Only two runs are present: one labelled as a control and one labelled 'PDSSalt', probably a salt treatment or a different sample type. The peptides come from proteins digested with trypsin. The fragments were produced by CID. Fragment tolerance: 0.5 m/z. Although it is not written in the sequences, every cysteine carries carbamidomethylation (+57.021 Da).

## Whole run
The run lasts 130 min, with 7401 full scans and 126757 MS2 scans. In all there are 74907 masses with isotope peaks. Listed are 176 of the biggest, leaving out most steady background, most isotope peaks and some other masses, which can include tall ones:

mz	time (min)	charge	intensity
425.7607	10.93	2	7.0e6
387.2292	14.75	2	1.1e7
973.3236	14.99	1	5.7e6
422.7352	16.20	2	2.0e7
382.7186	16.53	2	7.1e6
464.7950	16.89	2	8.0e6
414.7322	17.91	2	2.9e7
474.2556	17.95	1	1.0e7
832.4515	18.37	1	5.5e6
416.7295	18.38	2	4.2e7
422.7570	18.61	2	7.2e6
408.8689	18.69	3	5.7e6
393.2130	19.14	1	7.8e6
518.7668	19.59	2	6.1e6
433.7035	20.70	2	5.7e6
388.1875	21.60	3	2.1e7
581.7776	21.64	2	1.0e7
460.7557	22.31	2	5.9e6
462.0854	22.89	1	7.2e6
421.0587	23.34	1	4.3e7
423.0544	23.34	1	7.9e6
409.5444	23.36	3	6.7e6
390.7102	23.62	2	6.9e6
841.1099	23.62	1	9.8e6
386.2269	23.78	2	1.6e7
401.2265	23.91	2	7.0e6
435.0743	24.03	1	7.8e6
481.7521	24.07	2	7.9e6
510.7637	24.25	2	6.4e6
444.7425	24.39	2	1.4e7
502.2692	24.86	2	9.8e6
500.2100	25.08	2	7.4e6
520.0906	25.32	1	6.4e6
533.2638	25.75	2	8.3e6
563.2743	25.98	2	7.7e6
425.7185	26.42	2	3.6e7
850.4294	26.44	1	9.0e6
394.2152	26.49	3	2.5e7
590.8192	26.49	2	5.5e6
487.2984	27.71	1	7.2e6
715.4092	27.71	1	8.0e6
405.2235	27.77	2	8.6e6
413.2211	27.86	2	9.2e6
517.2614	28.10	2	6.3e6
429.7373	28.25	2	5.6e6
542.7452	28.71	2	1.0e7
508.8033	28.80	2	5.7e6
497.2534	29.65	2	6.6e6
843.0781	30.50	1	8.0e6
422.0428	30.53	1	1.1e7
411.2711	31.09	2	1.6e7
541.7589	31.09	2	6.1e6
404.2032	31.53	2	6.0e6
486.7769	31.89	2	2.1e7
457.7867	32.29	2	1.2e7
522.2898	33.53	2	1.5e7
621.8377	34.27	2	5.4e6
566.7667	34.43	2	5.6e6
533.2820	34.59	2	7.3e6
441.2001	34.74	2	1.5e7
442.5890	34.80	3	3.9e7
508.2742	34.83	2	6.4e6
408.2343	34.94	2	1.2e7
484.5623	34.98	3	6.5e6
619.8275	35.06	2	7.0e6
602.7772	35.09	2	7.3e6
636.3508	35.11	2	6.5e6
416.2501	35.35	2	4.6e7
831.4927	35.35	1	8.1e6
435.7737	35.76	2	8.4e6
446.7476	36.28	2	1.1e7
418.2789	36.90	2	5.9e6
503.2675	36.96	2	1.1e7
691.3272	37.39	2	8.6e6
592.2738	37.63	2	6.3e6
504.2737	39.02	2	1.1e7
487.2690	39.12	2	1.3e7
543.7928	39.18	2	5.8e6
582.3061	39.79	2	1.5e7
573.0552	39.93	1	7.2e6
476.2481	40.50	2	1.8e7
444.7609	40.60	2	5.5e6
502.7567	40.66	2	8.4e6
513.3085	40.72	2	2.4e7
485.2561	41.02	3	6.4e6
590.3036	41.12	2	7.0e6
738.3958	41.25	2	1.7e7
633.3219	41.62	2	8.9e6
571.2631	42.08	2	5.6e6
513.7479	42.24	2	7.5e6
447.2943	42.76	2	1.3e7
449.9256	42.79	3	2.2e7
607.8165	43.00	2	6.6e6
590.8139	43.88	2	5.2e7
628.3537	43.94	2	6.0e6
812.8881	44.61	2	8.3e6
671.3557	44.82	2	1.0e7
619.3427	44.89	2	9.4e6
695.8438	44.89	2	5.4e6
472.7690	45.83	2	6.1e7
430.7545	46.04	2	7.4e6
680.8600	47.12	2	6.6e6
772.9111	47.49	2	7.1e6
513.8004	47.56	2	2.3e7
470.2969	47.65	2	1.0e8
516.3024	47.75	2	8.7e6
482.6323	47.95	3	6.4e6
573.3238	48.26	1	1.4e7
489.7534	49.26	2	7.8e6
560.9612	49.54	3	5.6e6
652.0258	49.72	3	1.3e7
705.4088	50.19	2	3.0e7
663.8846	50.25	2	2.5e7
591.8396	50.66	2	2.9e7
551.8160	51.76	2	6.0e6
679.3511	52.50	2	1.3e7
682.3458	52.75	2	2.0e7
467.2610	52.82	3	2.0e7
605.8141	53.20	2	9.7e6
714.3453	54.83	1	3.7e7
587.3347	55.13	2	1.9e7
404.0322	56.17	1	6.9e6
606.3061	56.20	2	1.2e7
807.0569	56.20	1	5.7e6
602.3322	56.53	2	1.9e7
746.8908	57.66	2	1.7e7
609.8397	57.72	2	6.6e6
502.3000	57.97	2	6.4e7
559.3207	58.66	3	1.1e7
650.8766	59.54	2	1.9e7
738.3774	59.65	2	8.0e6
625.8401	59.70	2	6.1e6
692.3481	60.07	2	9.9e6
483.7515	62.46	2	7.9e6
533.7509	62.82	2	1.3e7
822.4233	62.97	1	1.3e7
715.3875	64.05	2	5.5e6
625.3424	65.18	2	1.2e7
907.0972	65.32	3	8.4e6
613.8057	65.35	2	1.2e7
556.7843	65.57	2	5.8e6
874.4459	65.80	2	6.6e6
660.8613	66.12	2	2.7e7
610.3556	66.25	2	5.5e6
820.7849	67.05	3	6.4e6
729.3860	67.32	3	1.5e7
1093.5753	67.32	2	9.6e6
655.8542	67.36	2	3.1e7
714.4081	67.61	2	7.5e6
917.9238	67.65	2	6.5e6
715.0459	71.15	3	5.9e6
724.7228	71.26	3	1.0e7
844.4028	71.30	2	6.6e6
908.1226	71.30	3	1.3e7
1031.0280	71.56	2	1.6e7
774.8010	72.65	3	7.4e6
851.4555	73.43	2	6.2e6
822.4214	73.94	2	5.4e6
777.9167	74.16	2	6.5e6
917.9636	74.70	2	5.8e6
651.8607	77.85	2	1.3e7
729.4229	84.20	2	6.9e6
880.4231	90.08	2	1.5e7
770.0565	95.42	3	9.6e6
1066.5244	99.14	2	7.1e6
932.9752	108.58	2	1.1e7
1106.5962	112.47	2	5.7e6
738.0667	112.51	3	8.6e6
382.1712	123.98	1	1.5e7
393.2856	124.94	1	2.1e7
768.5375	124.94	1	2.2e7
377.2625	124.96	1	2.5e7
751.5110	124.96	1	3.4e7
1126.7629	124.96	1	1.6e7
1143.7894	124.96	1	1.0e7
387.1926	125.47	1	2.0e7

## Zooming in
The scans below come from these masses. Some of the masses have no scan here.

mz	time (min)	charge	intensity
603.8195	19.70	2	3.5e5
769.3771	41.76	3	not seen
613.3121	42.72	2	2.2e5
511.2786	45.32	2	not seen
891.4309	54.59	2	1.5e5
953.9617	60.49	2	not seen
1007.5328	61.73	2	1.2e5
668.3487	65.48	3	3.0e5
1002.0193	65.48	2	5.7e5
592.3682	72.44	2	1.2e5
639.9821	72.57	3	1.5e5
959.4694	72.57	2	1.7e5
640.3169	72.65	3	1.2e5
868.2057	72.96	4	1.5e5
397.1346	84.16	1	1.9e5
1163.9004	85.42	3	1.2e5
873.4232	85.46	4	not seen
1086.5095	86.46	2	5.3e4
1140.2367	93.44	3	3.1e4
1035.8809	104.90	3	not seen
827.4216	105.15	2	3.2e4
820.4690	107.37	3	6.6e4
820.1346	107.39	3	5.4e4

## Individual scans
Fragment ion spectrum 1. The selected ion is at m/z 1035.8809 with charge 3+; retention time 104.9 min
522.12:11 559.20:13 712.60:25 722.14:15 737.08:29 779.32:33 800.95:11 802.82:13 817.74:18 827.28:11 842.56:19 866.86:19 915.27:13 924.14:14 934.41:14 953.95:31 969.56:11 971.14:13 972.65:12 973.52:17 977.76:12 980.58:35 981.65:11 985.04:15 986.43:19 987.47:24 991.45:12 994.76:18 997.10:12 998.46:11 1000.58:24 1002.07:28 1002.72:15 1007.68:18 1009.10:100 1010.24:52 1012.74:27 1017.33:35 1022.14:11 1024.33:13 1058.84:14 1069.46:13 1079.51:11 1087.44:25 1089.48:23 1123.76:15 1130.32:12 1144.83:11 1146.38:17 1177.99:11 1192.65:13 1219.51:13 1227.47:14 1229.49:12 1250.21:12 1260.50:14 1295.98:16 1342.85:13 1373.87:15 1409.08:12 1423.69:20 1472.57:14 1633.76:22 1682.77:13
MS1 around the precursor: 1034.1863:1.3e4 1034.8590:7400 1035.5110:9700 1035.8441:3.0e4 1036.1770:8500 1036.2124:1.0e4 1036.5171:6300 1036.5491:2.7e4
Possible identities:
- FQTDIEAGQVGINVPIPVPLPFFSFTGSK: 90%
Matched peaks:
y5-17	522.12
b14^2+	737.08
y15^2+	817.74
y16^2+	866.86
y17^2+	924.14
y18^2+	980.58
y19^2+	1009.10
y9	1017.33
y20^2+	1058.84
b10	1089.48
y10	1130.32
b11	1146.38
y11	1227.47
y13	1423.69
b14	1472.57
y15	1633.76
b16	1682.77

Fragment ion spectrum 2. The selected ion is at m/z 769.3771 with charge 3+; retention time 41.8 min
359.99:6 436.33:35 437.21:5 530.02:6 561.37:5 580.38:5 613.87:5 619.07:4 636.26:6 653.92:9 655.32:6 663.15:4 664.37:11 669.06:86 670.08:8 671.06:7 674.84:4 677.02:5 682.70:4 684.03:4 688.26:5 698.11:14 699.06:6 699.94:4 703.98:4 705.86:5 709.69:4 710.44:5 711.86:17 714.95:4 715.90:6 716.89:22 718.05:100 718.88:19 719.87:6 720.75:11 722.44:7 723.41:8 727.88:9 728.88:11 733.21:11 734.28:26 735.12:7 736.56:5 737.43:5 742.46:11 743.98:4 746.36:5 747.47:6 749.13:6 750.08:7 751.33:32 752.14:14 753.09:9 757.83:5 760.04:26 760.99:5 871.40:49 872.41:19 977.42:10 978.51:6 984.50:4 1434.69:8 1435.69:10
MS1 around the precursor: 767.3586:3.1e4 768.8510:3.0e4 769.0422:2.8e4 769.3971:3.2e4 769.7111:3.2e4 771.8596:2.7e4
Possible identities:
- HPPAAYGAPPPSYGAPPPAYGGGR as its M+1 isotope: 40%
Matched peaks:
y9^2+	436.33
y6	580.38
b13^2+	653.92
b15^2+	718.05
y15^2+	722.44
y9	871.40
y9 isotope	872.41
b15	1434.69

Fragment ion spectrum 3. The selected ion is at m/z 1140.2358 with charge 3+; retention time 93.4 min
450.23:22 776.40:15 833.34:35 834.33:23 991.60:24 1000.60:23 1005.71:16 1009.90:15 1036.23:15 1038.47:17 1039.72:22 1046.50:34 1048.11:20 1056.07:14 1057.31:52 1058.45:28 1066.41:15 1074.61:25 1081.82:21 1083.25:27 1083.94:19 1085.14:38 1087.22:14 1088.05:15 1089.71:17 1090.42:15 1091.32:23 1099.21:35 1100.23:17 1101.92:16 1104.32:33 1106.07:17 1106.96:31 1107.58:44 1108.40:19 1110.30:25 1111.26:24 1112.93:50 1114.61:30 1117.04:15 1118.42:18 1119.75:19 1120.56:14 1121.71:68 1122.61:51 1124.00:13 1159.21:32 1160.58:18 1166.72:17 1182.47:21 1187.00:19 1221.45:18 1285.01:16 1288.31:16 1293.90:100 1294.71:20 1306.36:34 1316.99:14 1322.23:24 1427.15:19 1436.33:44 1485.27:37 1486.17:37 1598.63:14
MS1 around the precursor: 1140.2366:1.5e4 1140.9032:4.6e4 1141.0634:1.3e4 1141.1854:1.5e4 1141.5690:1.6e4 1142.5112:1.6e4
Possible identities:
- TVYVSDIDHQVTEEQLAALFINVGQVVDCR: 90%
Matched peaks:
y3	450.23
y6	776.40
y7	833.34
y7 isotope	834.33
b18^2+	1000.60
y9	1046.50
b19-18^2+	1048.11
b19^2+	1057.31
y19^2+	1081.82
y10	1159.21
b21^2+	1187.00
b23^2+	1293.90
y11	1306.36
b24^2+	1322.23
b27^2+	1485.27
b14-18	1598.63

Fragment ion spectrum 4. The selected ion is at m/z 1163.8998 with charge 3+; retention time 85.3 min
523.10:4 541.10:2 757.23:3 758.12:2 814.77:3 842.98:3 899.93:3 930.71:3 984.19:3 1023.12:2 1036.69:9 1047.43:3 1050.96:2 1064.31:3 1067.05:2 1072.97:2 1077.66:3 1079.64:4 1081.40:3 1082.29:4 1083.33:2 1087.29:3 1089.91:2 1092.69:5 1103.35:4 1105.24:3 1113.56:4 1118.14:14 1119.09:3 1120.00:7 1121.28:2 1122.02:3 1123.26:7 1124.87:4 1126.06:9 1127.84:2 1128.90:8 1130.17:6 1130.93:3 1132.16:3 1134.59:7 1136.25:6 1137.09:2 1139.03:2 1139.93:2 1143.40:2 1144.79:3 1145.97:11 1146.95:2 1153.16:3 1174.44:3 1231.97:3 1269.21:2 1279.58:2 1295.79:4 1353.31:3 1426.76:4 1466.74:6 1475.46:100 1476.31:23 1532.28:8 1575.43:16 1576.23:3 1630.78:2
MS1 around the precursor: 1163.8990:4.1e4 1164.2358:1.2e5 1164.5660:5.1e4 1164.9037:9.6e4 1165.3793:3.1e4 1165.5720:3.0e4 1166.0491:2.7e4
Possible identities:
- NPESLPFDEILYCNIGNPHSLGQQPVTFFR: 90%
Matched peaks:
y15^2+	842.98
y18^2+	1036.69
y9	1079.64
y19^2+	1118.14
y29^3+	1126.06
y11	1279.58
y22^2+	1295.79
y23^2+	1353.31
y24^2+	1426.76
y25^2+	1475.46
y27^2+	1575.43

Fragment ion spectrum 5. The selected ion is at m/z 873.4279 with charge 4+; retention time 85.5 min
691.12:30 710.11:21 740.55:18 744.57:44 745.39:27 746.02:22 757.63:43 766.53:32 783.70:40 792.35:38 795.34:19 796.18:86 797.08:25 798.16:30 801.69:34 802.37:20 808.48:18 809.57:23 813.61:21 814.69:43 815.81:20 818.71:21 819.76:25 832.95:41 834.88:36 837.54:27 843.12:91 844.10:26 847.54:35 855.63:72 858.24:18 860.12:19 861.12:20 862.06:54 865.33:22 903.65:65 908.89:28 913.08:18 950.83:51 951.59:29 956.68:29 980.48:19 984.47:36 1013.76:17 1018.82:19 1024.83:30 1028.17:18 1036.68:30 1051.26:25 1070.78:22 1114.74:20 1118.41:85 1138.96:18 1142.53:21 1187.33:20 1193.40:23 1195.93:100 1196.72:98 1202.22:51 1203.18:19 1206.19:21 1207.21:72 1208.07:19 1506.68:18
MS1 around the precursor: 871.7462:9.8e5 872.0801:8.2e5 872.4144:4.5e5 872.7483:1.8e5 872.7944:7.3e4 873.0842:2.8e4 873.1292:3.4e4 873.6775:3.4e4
Possible identities:
- NPESLPFDEILYCNIGNPHSLGQQPVTFFR as its M+1 isotope: 85%
Matched peaks:
y19^3+	746.02
y13^2+	757.63
y6	766.53
y20^3+	783.70
y14^2+	814.69
y15^2+	843.12
b15^2+	903.65
y17^2+	956.68
y18^2+	1036.68
y19^2+	1118.41
b10	1142.53
b21^2+	1206.19

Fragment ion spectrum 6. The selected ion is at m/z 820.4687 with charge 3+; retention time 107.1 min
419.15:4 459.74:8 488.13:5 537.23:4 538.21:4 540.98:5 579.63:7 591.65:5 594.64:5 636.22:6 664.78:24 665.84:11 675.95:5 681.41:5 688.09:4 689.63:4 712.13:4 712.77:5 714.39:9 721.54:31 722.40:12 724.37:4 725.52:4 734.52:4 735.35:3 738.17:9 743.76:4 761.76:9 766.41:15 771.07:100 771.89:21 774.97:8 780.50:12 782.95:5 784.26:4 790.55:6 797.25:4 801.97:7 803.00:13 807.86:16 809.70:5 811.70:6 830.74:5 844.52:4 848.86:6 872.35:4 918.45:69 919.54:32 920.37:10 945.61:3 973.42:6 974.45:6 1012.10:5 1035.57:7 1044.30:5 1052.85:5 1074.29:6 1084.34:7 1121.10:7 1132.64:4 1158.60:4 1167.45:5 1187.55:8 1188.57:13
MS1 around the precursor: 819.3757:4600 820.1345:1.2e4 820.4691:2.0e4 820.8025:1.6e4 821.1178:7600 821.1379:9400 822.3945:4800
Possible identities:
- TSTSEQVQIALLGLVPVIASIYR as its M+1 isotope: 75%
Matched peaks:
y8^2+	459.74
y4	538.21
b13^2+	664.78
b14^2+	721.54
b15-18^2+	761.76
b15^2+	771.07
y8	918.45
y8 isotope	919.54
b11	1158.60
y11	1187.55

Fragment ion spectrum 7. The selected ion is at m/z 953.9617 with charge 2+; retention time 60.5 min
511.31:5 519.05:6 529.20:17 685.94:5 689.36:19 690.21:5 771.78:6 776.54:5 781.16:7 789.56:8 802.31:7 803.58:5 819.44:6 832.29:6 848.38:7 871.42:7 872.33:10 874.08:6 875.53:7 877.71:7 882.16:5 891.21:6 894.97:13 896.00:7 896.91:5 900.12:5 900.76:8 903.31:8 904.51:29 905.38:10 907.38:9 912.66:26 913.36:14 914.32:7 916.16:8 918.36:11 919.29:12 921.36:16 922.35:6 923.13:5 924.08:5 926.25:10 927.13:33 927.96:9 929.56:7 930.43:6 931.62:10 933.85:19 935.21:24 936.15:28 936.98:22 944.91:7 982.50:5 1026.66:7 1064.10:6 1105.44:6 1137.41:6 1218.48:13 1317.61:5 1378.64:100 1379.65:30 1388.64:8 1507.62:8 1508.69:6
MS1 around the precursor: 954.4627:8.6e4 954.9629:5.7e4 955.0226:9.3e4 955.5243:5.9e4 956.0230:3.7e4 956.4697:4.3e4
Possible identities:
- SAQLEPSGSTFLGLDDNR: 90%
Matched peaks:
b5-18	511.31
y4	519.05
b5	529.20
y6	689.36
y6 isotope	690.21
y7	802.31
precursor-18^2+	944.91
b11	1105.44
y10	1137.41
b12	1218.48
y13	1378.64
y13 isotope	1379.65
b14	1388.64
y14	1507.62
y14 isotope	1508.69

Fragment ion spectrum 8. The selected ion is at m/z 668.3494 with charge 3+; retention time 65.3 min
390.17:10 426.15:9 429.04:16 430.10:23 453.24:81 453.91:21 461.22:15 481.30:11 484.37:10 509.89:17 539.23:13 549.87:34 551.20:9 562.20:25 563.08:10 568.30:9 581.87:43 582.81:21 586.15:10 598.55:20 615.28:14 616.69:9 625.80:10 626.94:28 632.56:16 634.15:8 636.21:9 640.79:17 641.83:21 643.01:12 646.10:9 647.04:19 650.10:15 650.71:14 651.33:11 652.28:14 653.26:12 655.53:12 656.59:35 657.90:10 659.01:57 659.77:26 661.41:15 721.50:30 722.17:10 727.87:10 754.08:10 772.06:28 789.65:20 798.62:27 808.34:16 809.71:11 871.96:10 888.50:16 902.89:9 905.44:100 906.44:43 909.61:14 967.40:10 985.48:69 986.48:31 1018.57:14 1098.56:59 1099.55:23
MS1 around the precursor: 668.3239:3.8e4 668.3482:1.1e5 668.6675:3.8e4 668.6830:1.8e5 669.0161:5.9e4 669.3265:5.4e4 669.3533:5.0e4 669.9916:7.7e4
Possible identities:
- IAAAVAEETELPFVTAENK: 99%
Matched peaks:
y3	390.17
b5	426.15
b9^2+	429.04
y8^2+	453.24
y4	461.22
y9^2+	509.89
b11^2+	549.87
y5	562.20
y5 isotope	563.08
b12^2+	598.55
y6	661.41
b14^2+	721.50
y13^2+	754.08
b15^2+	772.06
y14^2+	789.65
y7	808.34
b17^2+	871.96
y8	905.44
y8 isotope	906.44
b10	985.48
b10 isotope	986.48
y9	1018.57
b11	1098.56
b11 isotope	1099.55

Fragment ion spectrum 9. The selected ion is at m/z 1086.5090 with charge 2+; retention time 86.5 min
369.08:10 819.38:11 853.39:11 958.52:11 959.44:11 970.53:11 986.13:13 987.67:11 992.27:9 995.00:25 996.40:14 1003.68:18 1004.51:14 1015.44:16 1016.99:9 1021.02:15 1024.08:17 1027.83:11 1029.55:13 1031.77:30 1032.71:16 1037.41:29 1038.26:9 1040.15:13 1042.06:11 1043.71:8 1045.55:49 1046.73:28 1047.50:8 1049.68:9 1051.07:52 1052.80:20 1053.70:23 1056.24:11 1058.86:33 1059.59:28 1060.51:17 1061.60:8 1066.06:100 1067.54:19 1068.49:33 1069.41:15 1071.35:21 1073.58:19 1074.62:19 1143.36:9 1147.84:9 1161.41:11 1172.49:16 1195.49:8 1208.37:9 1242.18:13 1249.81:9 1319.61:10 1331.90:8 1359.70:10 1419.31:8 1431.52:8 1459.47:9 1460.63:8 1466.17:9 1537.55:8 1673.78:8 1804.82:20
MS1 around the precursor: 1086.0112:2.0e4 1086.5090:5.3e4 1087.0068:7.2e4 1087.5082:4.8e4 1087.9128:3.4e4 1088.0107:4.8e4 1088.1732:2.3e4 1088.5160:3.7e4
Possible identities:
- IPGDEEATWVDLYNVMYR as its M+1 isotope: 75%
Matched peaks:
y7	958.52
y17^2+	1029.55
y8	1073.58
y9	1172.49
b11-18	1195.49
y11	1459.47
y11 isotope	1460.63

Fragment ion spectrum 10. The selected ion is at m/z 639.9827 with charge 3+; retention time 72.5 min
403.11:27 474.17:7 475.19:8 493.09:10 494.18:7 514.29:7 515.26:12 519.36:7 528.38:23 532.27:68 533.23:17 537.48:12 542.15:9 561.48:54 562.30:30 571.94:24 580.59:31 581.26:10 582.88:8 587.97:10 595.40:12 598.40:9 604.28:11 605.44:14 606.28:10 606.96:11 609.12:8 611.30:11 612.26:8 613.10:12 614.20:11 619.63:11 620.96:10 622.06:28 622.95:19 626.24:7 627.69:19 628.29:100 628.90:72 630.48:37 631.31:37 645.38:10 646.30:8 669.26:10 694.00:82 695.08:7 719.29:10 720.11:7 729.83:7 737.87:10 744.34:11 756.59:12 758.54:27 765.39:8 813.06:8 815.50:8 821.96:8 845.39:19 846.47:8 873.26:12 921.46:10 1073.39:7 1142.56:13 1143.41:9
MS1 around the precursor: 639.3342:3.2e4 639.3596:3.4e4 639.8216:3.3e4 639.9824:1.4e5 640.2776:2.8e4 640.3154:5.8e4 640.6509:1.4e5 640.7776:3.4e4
Possible identities:
- DCINQIESLSLLENNR: 99%
Matched peaks:
y3	403.11
b9-18^2+	528.38
y4	532.27
y4 isotope	533.23
b9^2+	537.48
b10-18^2+	571.94
b10^2+	580.59
y10^2+	587.97
b11-18^2+ or y5-17	628.29
y5	645.38
b12^2+	694.00
b6	744.34
y6 or b13^2+	758.54
y13^2+	765.39
b14^2+	815.50
y14^2+	821.96
y7	845.39
y7 isotope	846.47
b7	873.26
b9	1073.39

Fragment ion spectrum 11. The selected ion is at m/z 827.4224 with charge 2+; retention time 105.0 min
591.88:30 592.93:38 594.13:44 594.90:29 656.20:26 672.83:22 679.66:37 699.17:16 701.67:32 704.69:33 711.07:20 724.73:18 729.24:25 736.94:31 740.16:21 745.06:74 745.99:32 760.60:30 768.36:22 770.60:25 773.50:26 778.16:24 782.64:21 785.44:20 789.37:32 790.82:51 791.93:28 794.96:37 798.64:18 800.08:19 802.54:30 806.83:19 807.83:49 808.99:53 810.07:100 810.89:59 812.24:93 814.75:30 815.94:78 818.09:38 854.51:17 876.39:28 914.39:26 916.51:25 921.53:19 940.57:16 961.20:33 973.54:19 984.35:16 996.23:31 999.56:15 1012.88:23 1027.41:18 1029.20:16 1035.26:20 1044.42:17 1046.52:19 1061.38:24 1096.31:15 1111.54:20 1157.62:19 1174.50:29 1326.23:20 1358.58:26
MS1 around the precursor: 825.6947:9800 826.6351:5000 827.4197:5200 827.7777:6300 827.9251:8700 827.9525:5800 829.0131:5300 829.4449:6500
Possible identities:
- LNTDVLEEFLALNY: 75%
Matched peaks:
b6	656.20
b7-17	768.36
b7	785.44
precursor-18^2+	818.09
b8	914.39
b9-17	1044.42
b9	1061.38
y9	1111.54
b10-17	1157.62
b10	1174.50
b12	1358.58

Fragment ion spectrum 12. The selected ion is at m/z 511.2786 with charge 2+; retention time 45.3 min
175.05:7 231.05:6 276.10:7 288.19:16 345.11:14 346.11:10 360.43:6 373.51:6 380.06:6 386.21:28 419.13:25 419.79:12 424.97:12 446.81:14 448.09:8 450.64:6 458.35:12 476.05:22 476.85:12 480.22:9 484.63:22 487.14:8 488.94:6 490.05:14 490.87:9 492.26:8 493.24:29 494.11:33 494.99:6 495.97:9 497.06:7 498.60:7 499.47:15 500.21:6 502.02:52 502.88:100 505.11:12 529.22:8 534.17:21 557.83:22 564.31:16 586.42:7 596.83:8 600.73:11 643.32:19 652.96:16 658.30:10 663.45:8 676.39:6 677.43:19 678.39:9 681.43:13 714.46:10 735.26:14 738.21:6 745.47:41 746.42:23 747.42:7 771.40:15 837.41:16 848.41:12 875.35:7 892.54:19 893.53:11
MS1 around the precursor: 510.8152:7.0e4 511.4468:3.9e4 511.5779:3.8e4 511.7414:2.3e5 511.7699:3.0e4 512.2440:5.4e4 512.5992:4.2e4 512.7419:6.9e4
Possible identities:
- ALCIAFAQK: 99%
Matched peaks:
b3	345.11
b4	458.35
y4	493.24
precursor-18^2+	502.02
b5	529.22
y5	564.31
b6-18	658.30
b6	676.39
y6	677.43
y6 isotope	678.39
b7	747.42
y7	837.41
b8	875.35

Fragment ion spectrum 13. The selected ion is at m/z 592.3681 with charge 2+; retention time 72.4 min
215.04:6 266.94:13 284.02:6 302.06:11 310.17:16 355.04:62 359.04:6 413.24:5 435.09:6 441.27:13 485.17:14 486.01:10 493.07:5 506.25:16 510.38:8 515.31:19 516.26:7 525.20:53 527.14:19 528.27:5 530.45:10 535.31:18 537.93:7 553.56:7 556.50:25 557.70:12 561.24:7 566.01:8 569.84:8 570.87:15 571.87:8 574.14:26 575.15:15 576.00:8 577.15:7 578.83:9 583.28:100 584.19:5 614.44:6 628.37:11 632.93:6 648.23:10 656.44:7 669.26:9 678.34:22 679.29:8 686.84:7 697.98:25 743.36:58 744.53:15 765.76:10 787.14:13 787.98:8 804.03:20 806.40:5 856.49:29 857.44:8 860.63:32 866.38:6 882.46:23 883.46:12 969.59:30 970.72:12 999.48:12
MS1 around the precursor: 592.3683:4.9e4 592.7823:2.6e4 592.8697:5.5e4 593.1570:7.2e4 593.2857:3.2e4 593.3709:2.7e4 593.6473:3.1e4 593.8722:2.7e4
Possible identities:
- LADADIVLLLK: 20%
- VPEIVALWKK as its M+1 isotope: 5%
Matched peaks (top candidate):
precursor-18^2+	583.28
y9	999.48

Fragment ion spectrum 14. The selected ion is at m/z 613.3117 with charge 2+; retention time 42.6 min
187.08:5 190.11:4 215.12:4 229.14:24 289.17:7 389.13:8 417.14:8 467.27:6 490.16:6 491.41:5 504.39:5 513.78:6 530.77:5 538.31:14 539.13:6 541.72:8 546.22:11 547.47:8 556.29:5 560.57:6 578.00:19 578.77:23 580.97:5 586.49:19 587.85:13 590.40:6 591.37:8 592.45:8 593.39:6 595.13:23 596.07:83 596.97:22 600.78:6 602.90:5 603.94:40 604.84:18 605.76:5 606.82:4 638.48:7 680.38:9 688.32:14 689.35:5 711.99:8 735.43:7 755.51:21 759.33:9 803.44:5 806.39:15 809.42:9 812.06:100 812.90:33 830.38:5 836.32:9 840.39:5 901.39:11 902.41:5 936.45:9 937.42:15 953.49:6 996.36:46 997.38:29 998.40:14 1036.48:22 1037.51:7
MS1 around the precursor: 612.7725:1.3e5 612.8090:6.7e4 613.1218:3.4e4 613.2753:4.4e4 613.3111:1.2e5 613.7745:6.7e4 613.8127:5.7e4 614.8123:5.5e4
Possible identities:
- GPAVAAAAAEGAVGN: 98%
Matched peaks:
y2	190.11
y3	289.17
y5	417.14
b6	467.27
b7	538.31
b7 isotope	539.13
y6	546.22
b8-18	591.37
precursor-18^2+	603.94
b9	680.38
y8	688.32
y8 isotope	689.35
y9	759.33
b10	809.42
y10	830.38
y11	901.39
y11 isotope	902.41
b12	937.42
b13	1036.48
b13 isotope	1037.51

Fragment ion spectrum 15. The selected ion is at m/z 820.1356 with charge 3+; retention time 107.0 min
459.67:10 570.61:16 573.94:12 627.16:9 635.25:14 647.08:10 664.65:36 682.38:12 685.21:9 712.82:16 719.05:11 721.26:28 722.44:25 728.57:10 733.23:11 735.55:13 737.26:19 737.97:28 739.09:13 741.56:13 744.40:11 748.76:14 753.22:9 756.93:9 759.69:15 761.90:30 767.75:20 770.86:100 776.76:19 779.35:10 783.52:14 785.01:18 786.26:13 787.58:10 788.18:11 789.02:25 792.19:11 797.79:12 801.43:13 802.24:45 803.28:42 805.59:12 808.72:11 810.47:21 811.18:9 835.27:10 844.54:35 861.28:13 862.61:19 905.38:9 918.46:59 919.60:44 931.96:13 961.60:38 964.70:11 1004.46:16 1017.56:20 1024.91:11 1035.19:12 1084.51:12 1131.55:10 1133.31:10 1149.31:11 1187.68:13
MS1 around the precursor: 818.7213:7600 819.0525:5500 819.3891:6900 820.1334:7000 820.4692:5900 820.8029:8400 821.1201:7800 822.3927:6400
Possible identities:
- TSTSEQVQIALLGLVPVIASIYR: 90%
Matched peaks:
b13^2+	664.65
b14^2+	721.26
b7	733.23
b15^2+	770.86
b8	861.28
y8	918.46
y8 isotope	919.60
b20^2+	1004.46
y9	1017.56
y11	1187.68

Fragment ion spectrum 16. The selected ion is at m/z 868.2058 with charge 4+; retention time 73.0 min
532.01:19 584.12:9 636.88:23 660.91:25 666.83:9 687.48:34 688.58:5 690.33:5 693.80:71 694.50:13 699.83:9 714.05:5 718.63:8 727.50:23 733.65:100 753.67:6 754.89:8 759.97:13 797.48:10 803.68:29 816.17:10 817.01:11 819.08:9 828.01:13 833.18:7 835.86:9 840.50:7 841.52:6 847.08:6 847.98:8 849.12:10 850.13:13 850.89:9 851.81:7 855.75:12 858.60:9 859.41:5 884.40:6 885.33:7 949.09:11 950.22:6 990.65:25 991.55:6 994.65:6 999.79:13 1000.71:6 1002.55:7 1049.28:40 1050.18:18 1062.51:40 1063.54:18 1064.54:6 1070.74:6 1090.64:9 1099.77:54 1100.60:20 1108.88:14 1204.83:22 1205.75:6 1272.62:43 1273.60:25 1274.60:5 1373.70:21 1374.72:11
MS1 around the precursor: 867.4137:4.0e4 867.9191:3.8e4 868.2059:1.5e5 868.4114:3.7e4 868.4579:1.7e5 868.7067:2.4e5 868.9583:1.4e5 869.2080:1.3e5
Possible identities:
- RQPAGPKPGFMVEGTTIETVTPIPYDVVNDLK: 90%
Matched peaks:
y9^2+	532.01
y11^2+	636.88
b19^3+	666.83
y6	687.48
y6 isotope	688.58
b20^3+	699.83
b21^3+	733.65
b23^3+	803.68
b16-18^2+	819.08
b16^2+	828.01
b24^3+	835.86
b18^2+	949.09
b19-18^2+	990.65
b19^2+	999.79
b20^2+	1049.28
y9	1062.51
y9 isotope	1063.54
b21-18^2+	1090.64
b21^2+	1099.77
b31^3+	1108.88
b23^2+	1204.83
y11	1272.62
y11 isotope	1273.60
y12	1373.70
y12 isotope	1374.72

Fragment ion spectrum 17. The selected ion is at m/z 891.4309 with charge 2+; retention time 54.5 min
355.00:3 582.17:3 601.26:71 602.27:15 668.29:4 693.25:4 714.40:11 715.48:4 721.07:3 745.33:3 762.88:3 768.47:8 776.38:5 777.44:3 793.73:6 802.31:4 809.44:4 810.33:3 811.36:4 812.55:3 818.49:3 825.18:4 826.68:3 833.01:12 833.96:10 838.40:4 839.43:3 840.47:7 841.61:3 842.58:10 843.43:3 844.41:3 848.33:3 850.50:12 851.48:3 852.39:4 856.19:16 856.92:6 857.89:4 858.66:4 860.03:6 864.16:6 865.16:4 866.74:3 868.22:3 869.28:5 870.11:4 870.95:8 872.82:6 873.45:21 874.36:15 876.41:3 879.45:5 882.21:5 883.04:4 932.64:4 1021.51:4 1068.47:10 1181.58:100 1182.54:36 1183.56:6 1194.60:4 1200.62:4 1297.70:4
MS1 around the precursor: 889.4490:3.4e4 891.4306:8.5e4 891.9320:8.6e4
Possible identities:
- LDRPADGDEVIPGAEEV: 90%
Matched peaks:
y6	601.26
y6 isotope	602.27
b6	668.29
y7	714.40
y7 isotope	715.48
b16^2+	833.01
b8	840.47
b8 isotope	841.61
b10	1068.47
b11	1181.58
b11 isotope	1182.54

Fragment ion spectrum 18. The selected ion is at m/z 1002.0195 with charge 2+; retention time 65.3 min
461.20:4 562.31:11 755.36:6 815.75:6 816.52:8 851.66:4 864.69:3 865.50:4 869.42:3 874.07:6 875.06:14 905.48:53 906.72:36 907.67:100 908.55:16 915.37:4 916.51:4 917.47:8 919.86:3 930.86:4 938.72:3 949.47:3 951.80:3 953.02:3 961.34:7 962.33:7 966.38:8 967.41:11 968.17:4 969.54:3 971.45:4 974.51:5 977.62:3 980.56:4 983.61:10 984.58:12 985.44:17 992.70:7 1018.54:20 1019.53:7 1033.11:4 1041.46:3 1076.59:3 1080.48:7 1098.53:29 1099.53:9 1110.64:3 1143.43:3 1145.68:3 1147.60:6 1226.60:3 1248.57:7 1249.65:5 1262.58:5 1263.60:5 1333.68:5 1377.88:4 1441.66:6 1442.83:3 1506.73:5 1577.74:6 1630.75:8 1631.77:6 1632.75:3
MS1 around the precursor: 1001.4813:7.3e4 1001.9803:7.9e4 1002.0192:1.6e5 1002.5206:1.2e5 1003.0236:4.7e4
The same neutral mass as scan 8, in a different charge state and at about the same time. Shared peaks include that scan's b10, b11, y4, y5, y8 and y9.
Possible identities:
- IAAAVAEETELPFVTAENK: 99%
Matched peaks:
y4	461.20
y5	562.31
b8	755.36
y8	905.48
b10-18	967.41
b10	985.44
y9	1018.54
y9 isotope	1019.53
b11-18	1080.48
b11	1098.53
b11 isotope	1099.53
y10	1147.60
y11	1248.57
y11 isotope	1249.65
b14	1441.66
b14 isotope	1442.83
y13	1506.73
y14	1577.74

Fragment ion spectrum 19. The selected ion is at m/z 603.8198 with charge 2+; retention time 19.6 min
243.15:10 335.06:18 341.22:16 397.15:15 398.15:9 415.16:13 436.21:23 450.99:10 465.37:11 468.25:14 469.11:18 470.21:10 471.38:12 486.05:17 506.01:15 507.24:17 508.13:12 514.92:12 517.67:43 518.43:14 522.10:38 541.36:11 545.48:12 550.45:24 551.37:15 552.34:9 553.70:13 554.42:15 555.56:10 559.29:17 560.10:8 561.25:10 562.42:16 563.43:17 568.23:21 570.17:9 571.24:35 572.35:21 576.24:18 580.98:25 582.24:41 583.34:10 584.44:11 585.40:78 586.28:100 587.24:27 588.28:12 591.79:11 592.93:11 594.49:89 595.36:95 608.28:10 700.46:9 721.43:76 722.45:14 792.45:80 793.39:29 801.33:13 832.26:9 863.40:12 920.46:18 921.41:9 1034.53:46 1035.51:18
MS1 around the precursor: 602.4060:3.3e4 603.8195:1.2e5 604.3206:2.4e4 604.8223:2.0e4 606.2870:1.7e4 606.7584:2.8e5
Possible identities:
- TANGAAITATSTK: 99%
Matched peaks:
y3	335.06
b5-18	397.15
b5	415.16
y4	436.21
b6-18	468.25
y5	507.24
y11^2+	517.67
b7-17	582.24
b7-17 isotope	583.34
precursor-18^2+	594.49
y6	608.28
b8	700.46
y7	721.43
y7 isotope	722.45
y8	792.45
y8 isotope	793.39
y9	863.40
y10	920.46
y10 isotope	921.41
y11	1034.53
y11 isotope	1035.51

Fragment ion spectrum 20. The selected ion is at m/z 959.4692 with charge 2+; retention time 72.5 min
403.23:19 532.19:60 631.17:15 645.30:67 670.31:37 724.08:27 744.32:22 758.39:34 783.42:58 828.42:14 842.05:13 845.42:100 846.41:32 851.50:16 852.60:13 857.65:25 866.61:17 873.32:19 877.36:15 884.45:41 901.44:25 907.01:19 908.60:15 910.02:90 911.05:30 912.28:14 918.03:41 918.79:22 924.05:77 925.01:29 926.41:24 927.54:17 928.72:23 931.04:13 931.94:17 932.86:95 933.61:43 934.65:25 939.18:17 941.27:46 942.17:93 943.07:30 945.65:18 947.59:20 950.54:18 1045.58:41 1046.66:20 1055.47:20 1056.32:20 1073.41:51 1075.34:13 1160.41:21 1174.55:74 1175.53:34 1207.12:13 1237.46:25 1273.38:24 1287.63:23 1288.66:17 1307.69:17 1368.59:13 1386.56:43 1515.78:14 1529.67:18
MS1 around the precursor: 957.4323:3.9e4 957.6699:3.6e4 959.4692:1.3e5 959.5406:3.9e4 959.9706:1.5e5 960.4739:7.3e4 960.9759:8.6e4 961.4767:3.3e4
The same neutral mass as scan 10, at another charge and at about the same time. Shared peaks include that scan's b6, b7, b9, y3, y4, y5 and y7.
Possible identities:
- DCINQIESLSLLENNR: 99%
Matched peaks:
y3	403.23
y4	532.19
b5	631.17
y5	645.30
b6	744.32
y6	758.39
y7-17	828.42
y7	845.42
y7 isotope	846.41
b7	873.32
precursor-18^2+	950.54
y9	1045.58
y9 isotope	1046.66
b9-18	1055.47
b9	1073.41
b10	1160.41
y10	1174.55
y10 isotope	1175.53
y11	1287.63
y11 isotope	1288.66
b12-18	1368.59
b12	1386.56
b13	1515.78
y13	1529.67

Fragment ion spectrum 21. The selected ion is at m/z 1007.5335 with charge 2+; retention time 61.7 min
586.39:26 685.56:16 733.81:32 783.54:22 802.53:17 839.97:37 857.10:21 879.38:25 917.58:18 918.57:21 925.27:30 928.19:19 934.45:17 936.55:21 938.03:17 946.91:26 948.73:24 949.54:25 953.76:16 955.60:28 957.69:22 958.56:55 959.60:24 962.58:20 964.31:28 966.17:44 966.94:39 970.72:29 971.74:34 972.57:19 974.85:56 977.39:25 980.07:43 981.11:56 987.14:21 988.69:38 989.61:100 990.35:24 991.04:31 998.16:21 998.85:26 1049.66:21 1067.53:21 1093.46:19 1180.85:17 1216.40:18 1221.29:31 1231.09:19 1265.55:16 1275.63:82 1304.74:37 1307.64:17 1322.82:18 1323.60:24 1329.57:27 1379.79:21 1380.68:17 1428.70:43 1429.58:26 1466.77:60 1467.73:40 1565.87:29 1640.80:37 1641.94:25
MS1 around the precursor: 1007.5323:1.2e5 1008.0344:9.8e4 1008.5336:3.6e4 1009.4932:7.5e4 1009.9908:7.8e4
Possible identities:
- GYDIVSGGTDNHLVLVNLK: 65%
- GYDLVSGGTDNHLVLVNLK: 30%
Matched peaks (top candidate):
y5	586.39
y6	685.56
y14^2+	733.81
y15^2+	783.54
y16^2+	839.97
y8-18	917.58
y8-17	918.57
b18^2+	934.45
y9	1049.66
b12	1216.40
y11	1265.55
y12	1322.82
b13	1329.57
y13	1379.79
y13 isotope	1380.68
b14	1428.70
b14 isotope	1429.58
y14	1466.77
y14 isotope	1467.73
y15	1565.87
b16	1640.80
b16 isotope	1641.94

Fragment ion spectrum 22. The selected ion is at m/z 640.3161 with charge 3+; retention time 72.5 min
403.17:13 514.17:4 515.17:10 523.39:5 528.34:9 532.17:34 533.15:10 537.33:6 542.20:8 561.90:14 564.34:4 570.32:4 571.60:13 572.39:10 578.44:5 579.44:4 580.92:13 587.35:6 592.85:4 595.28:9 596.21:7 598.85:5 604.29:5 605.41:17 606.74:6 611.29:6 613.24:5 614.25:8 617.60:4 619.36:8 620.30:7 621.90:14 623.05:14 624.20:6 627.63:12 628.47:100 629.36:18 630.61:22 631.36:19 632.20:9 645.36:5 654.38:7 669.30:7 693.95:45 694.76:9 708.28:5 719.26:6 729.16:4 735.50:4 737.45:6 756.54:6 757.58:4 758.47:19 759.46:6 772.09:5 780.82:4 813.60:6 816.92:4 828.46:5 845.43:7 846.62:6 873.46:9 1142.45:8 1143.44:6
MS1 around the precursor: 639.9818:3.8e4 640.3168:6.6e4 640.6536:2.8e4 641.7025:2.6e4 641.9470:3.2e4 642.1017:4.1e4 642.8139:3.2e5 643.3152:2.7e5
Possible identities:
- DCINQIESLSLLENNR as its M+1 isotope: 99%
Matched peaks:
y3	403.17
y9^2+	523.39
b9-18^2+	528.34
y4	532.17
y4 isotope	533.15
b9^2+	537.33
b10^2+	580.92
b5-18	613.24
b5-17	614.25
b11-18^2+	628.47
b5	631.36
b5 isotope	632.20
y5	645.36
b12^2+	693.95
y6	758.47
y6 isotope	759.46
b7	873.46

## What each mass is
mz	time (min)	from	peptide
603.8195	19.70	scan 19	TANGAAITATSTK
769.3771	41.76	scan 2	HPPAAYGAPPPSYGAPPPAYGGGR as its M+1 isotope (only a guess)
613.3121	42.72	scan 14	GPAVAAAAAEGAVGN
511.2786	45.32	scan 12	ALCIAFAQK
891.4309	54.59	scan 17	LDRPADGDEVIPGAEEV
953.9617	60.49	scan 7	SAQLEPSGSTFLGLDDNR
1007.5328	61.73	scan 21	GYDIVSGGTDNHLVLVNLK (I or L uncertain)
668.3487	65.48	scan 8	IAAAVAEETELPFVTAENK
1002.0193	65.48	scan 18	IAAAVAEETELPFVTAENK
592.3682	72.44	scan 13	LADADIVLLLK (only a guess)
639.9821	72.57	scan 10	DCINQIESLSLLENNR
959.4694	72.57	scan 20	DCINQIESLSLLENNR
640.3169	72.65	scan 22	DCINQIESLSLLENNR as its M+1 isotope
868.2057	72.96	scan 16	RQPAGPKPGFMVEGTTIETVTPIPYDVVNDLK
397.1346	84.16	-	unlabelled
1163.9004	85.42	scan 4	NPESLPFDEILYCNIGNPHSLGQQPVTFFR
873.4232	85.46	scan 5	NPESLPFDEILYCNIGNPHSLGQQPVTFFR as its M+1 isotope
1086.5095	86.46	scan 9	IPGDEEATWVDLYNVMYR as its M+1 isotope (uncertain)
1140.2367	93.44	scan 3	TVYVSDIDHQVTEEQLAALFINVGQVVDCR
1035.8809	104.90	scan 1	FQTDIEAGQVGINVPIPVPLPFFSFTGSK
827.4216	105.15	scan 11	LNTDVLEEFLALNY (uncertain)
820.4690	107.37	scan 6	TSTSEQVQIALLGLVPVIASIYR as its M+1 isotope (uncertain)
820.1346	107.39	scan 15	TSTSEQVQIALLGLVPVIASIYR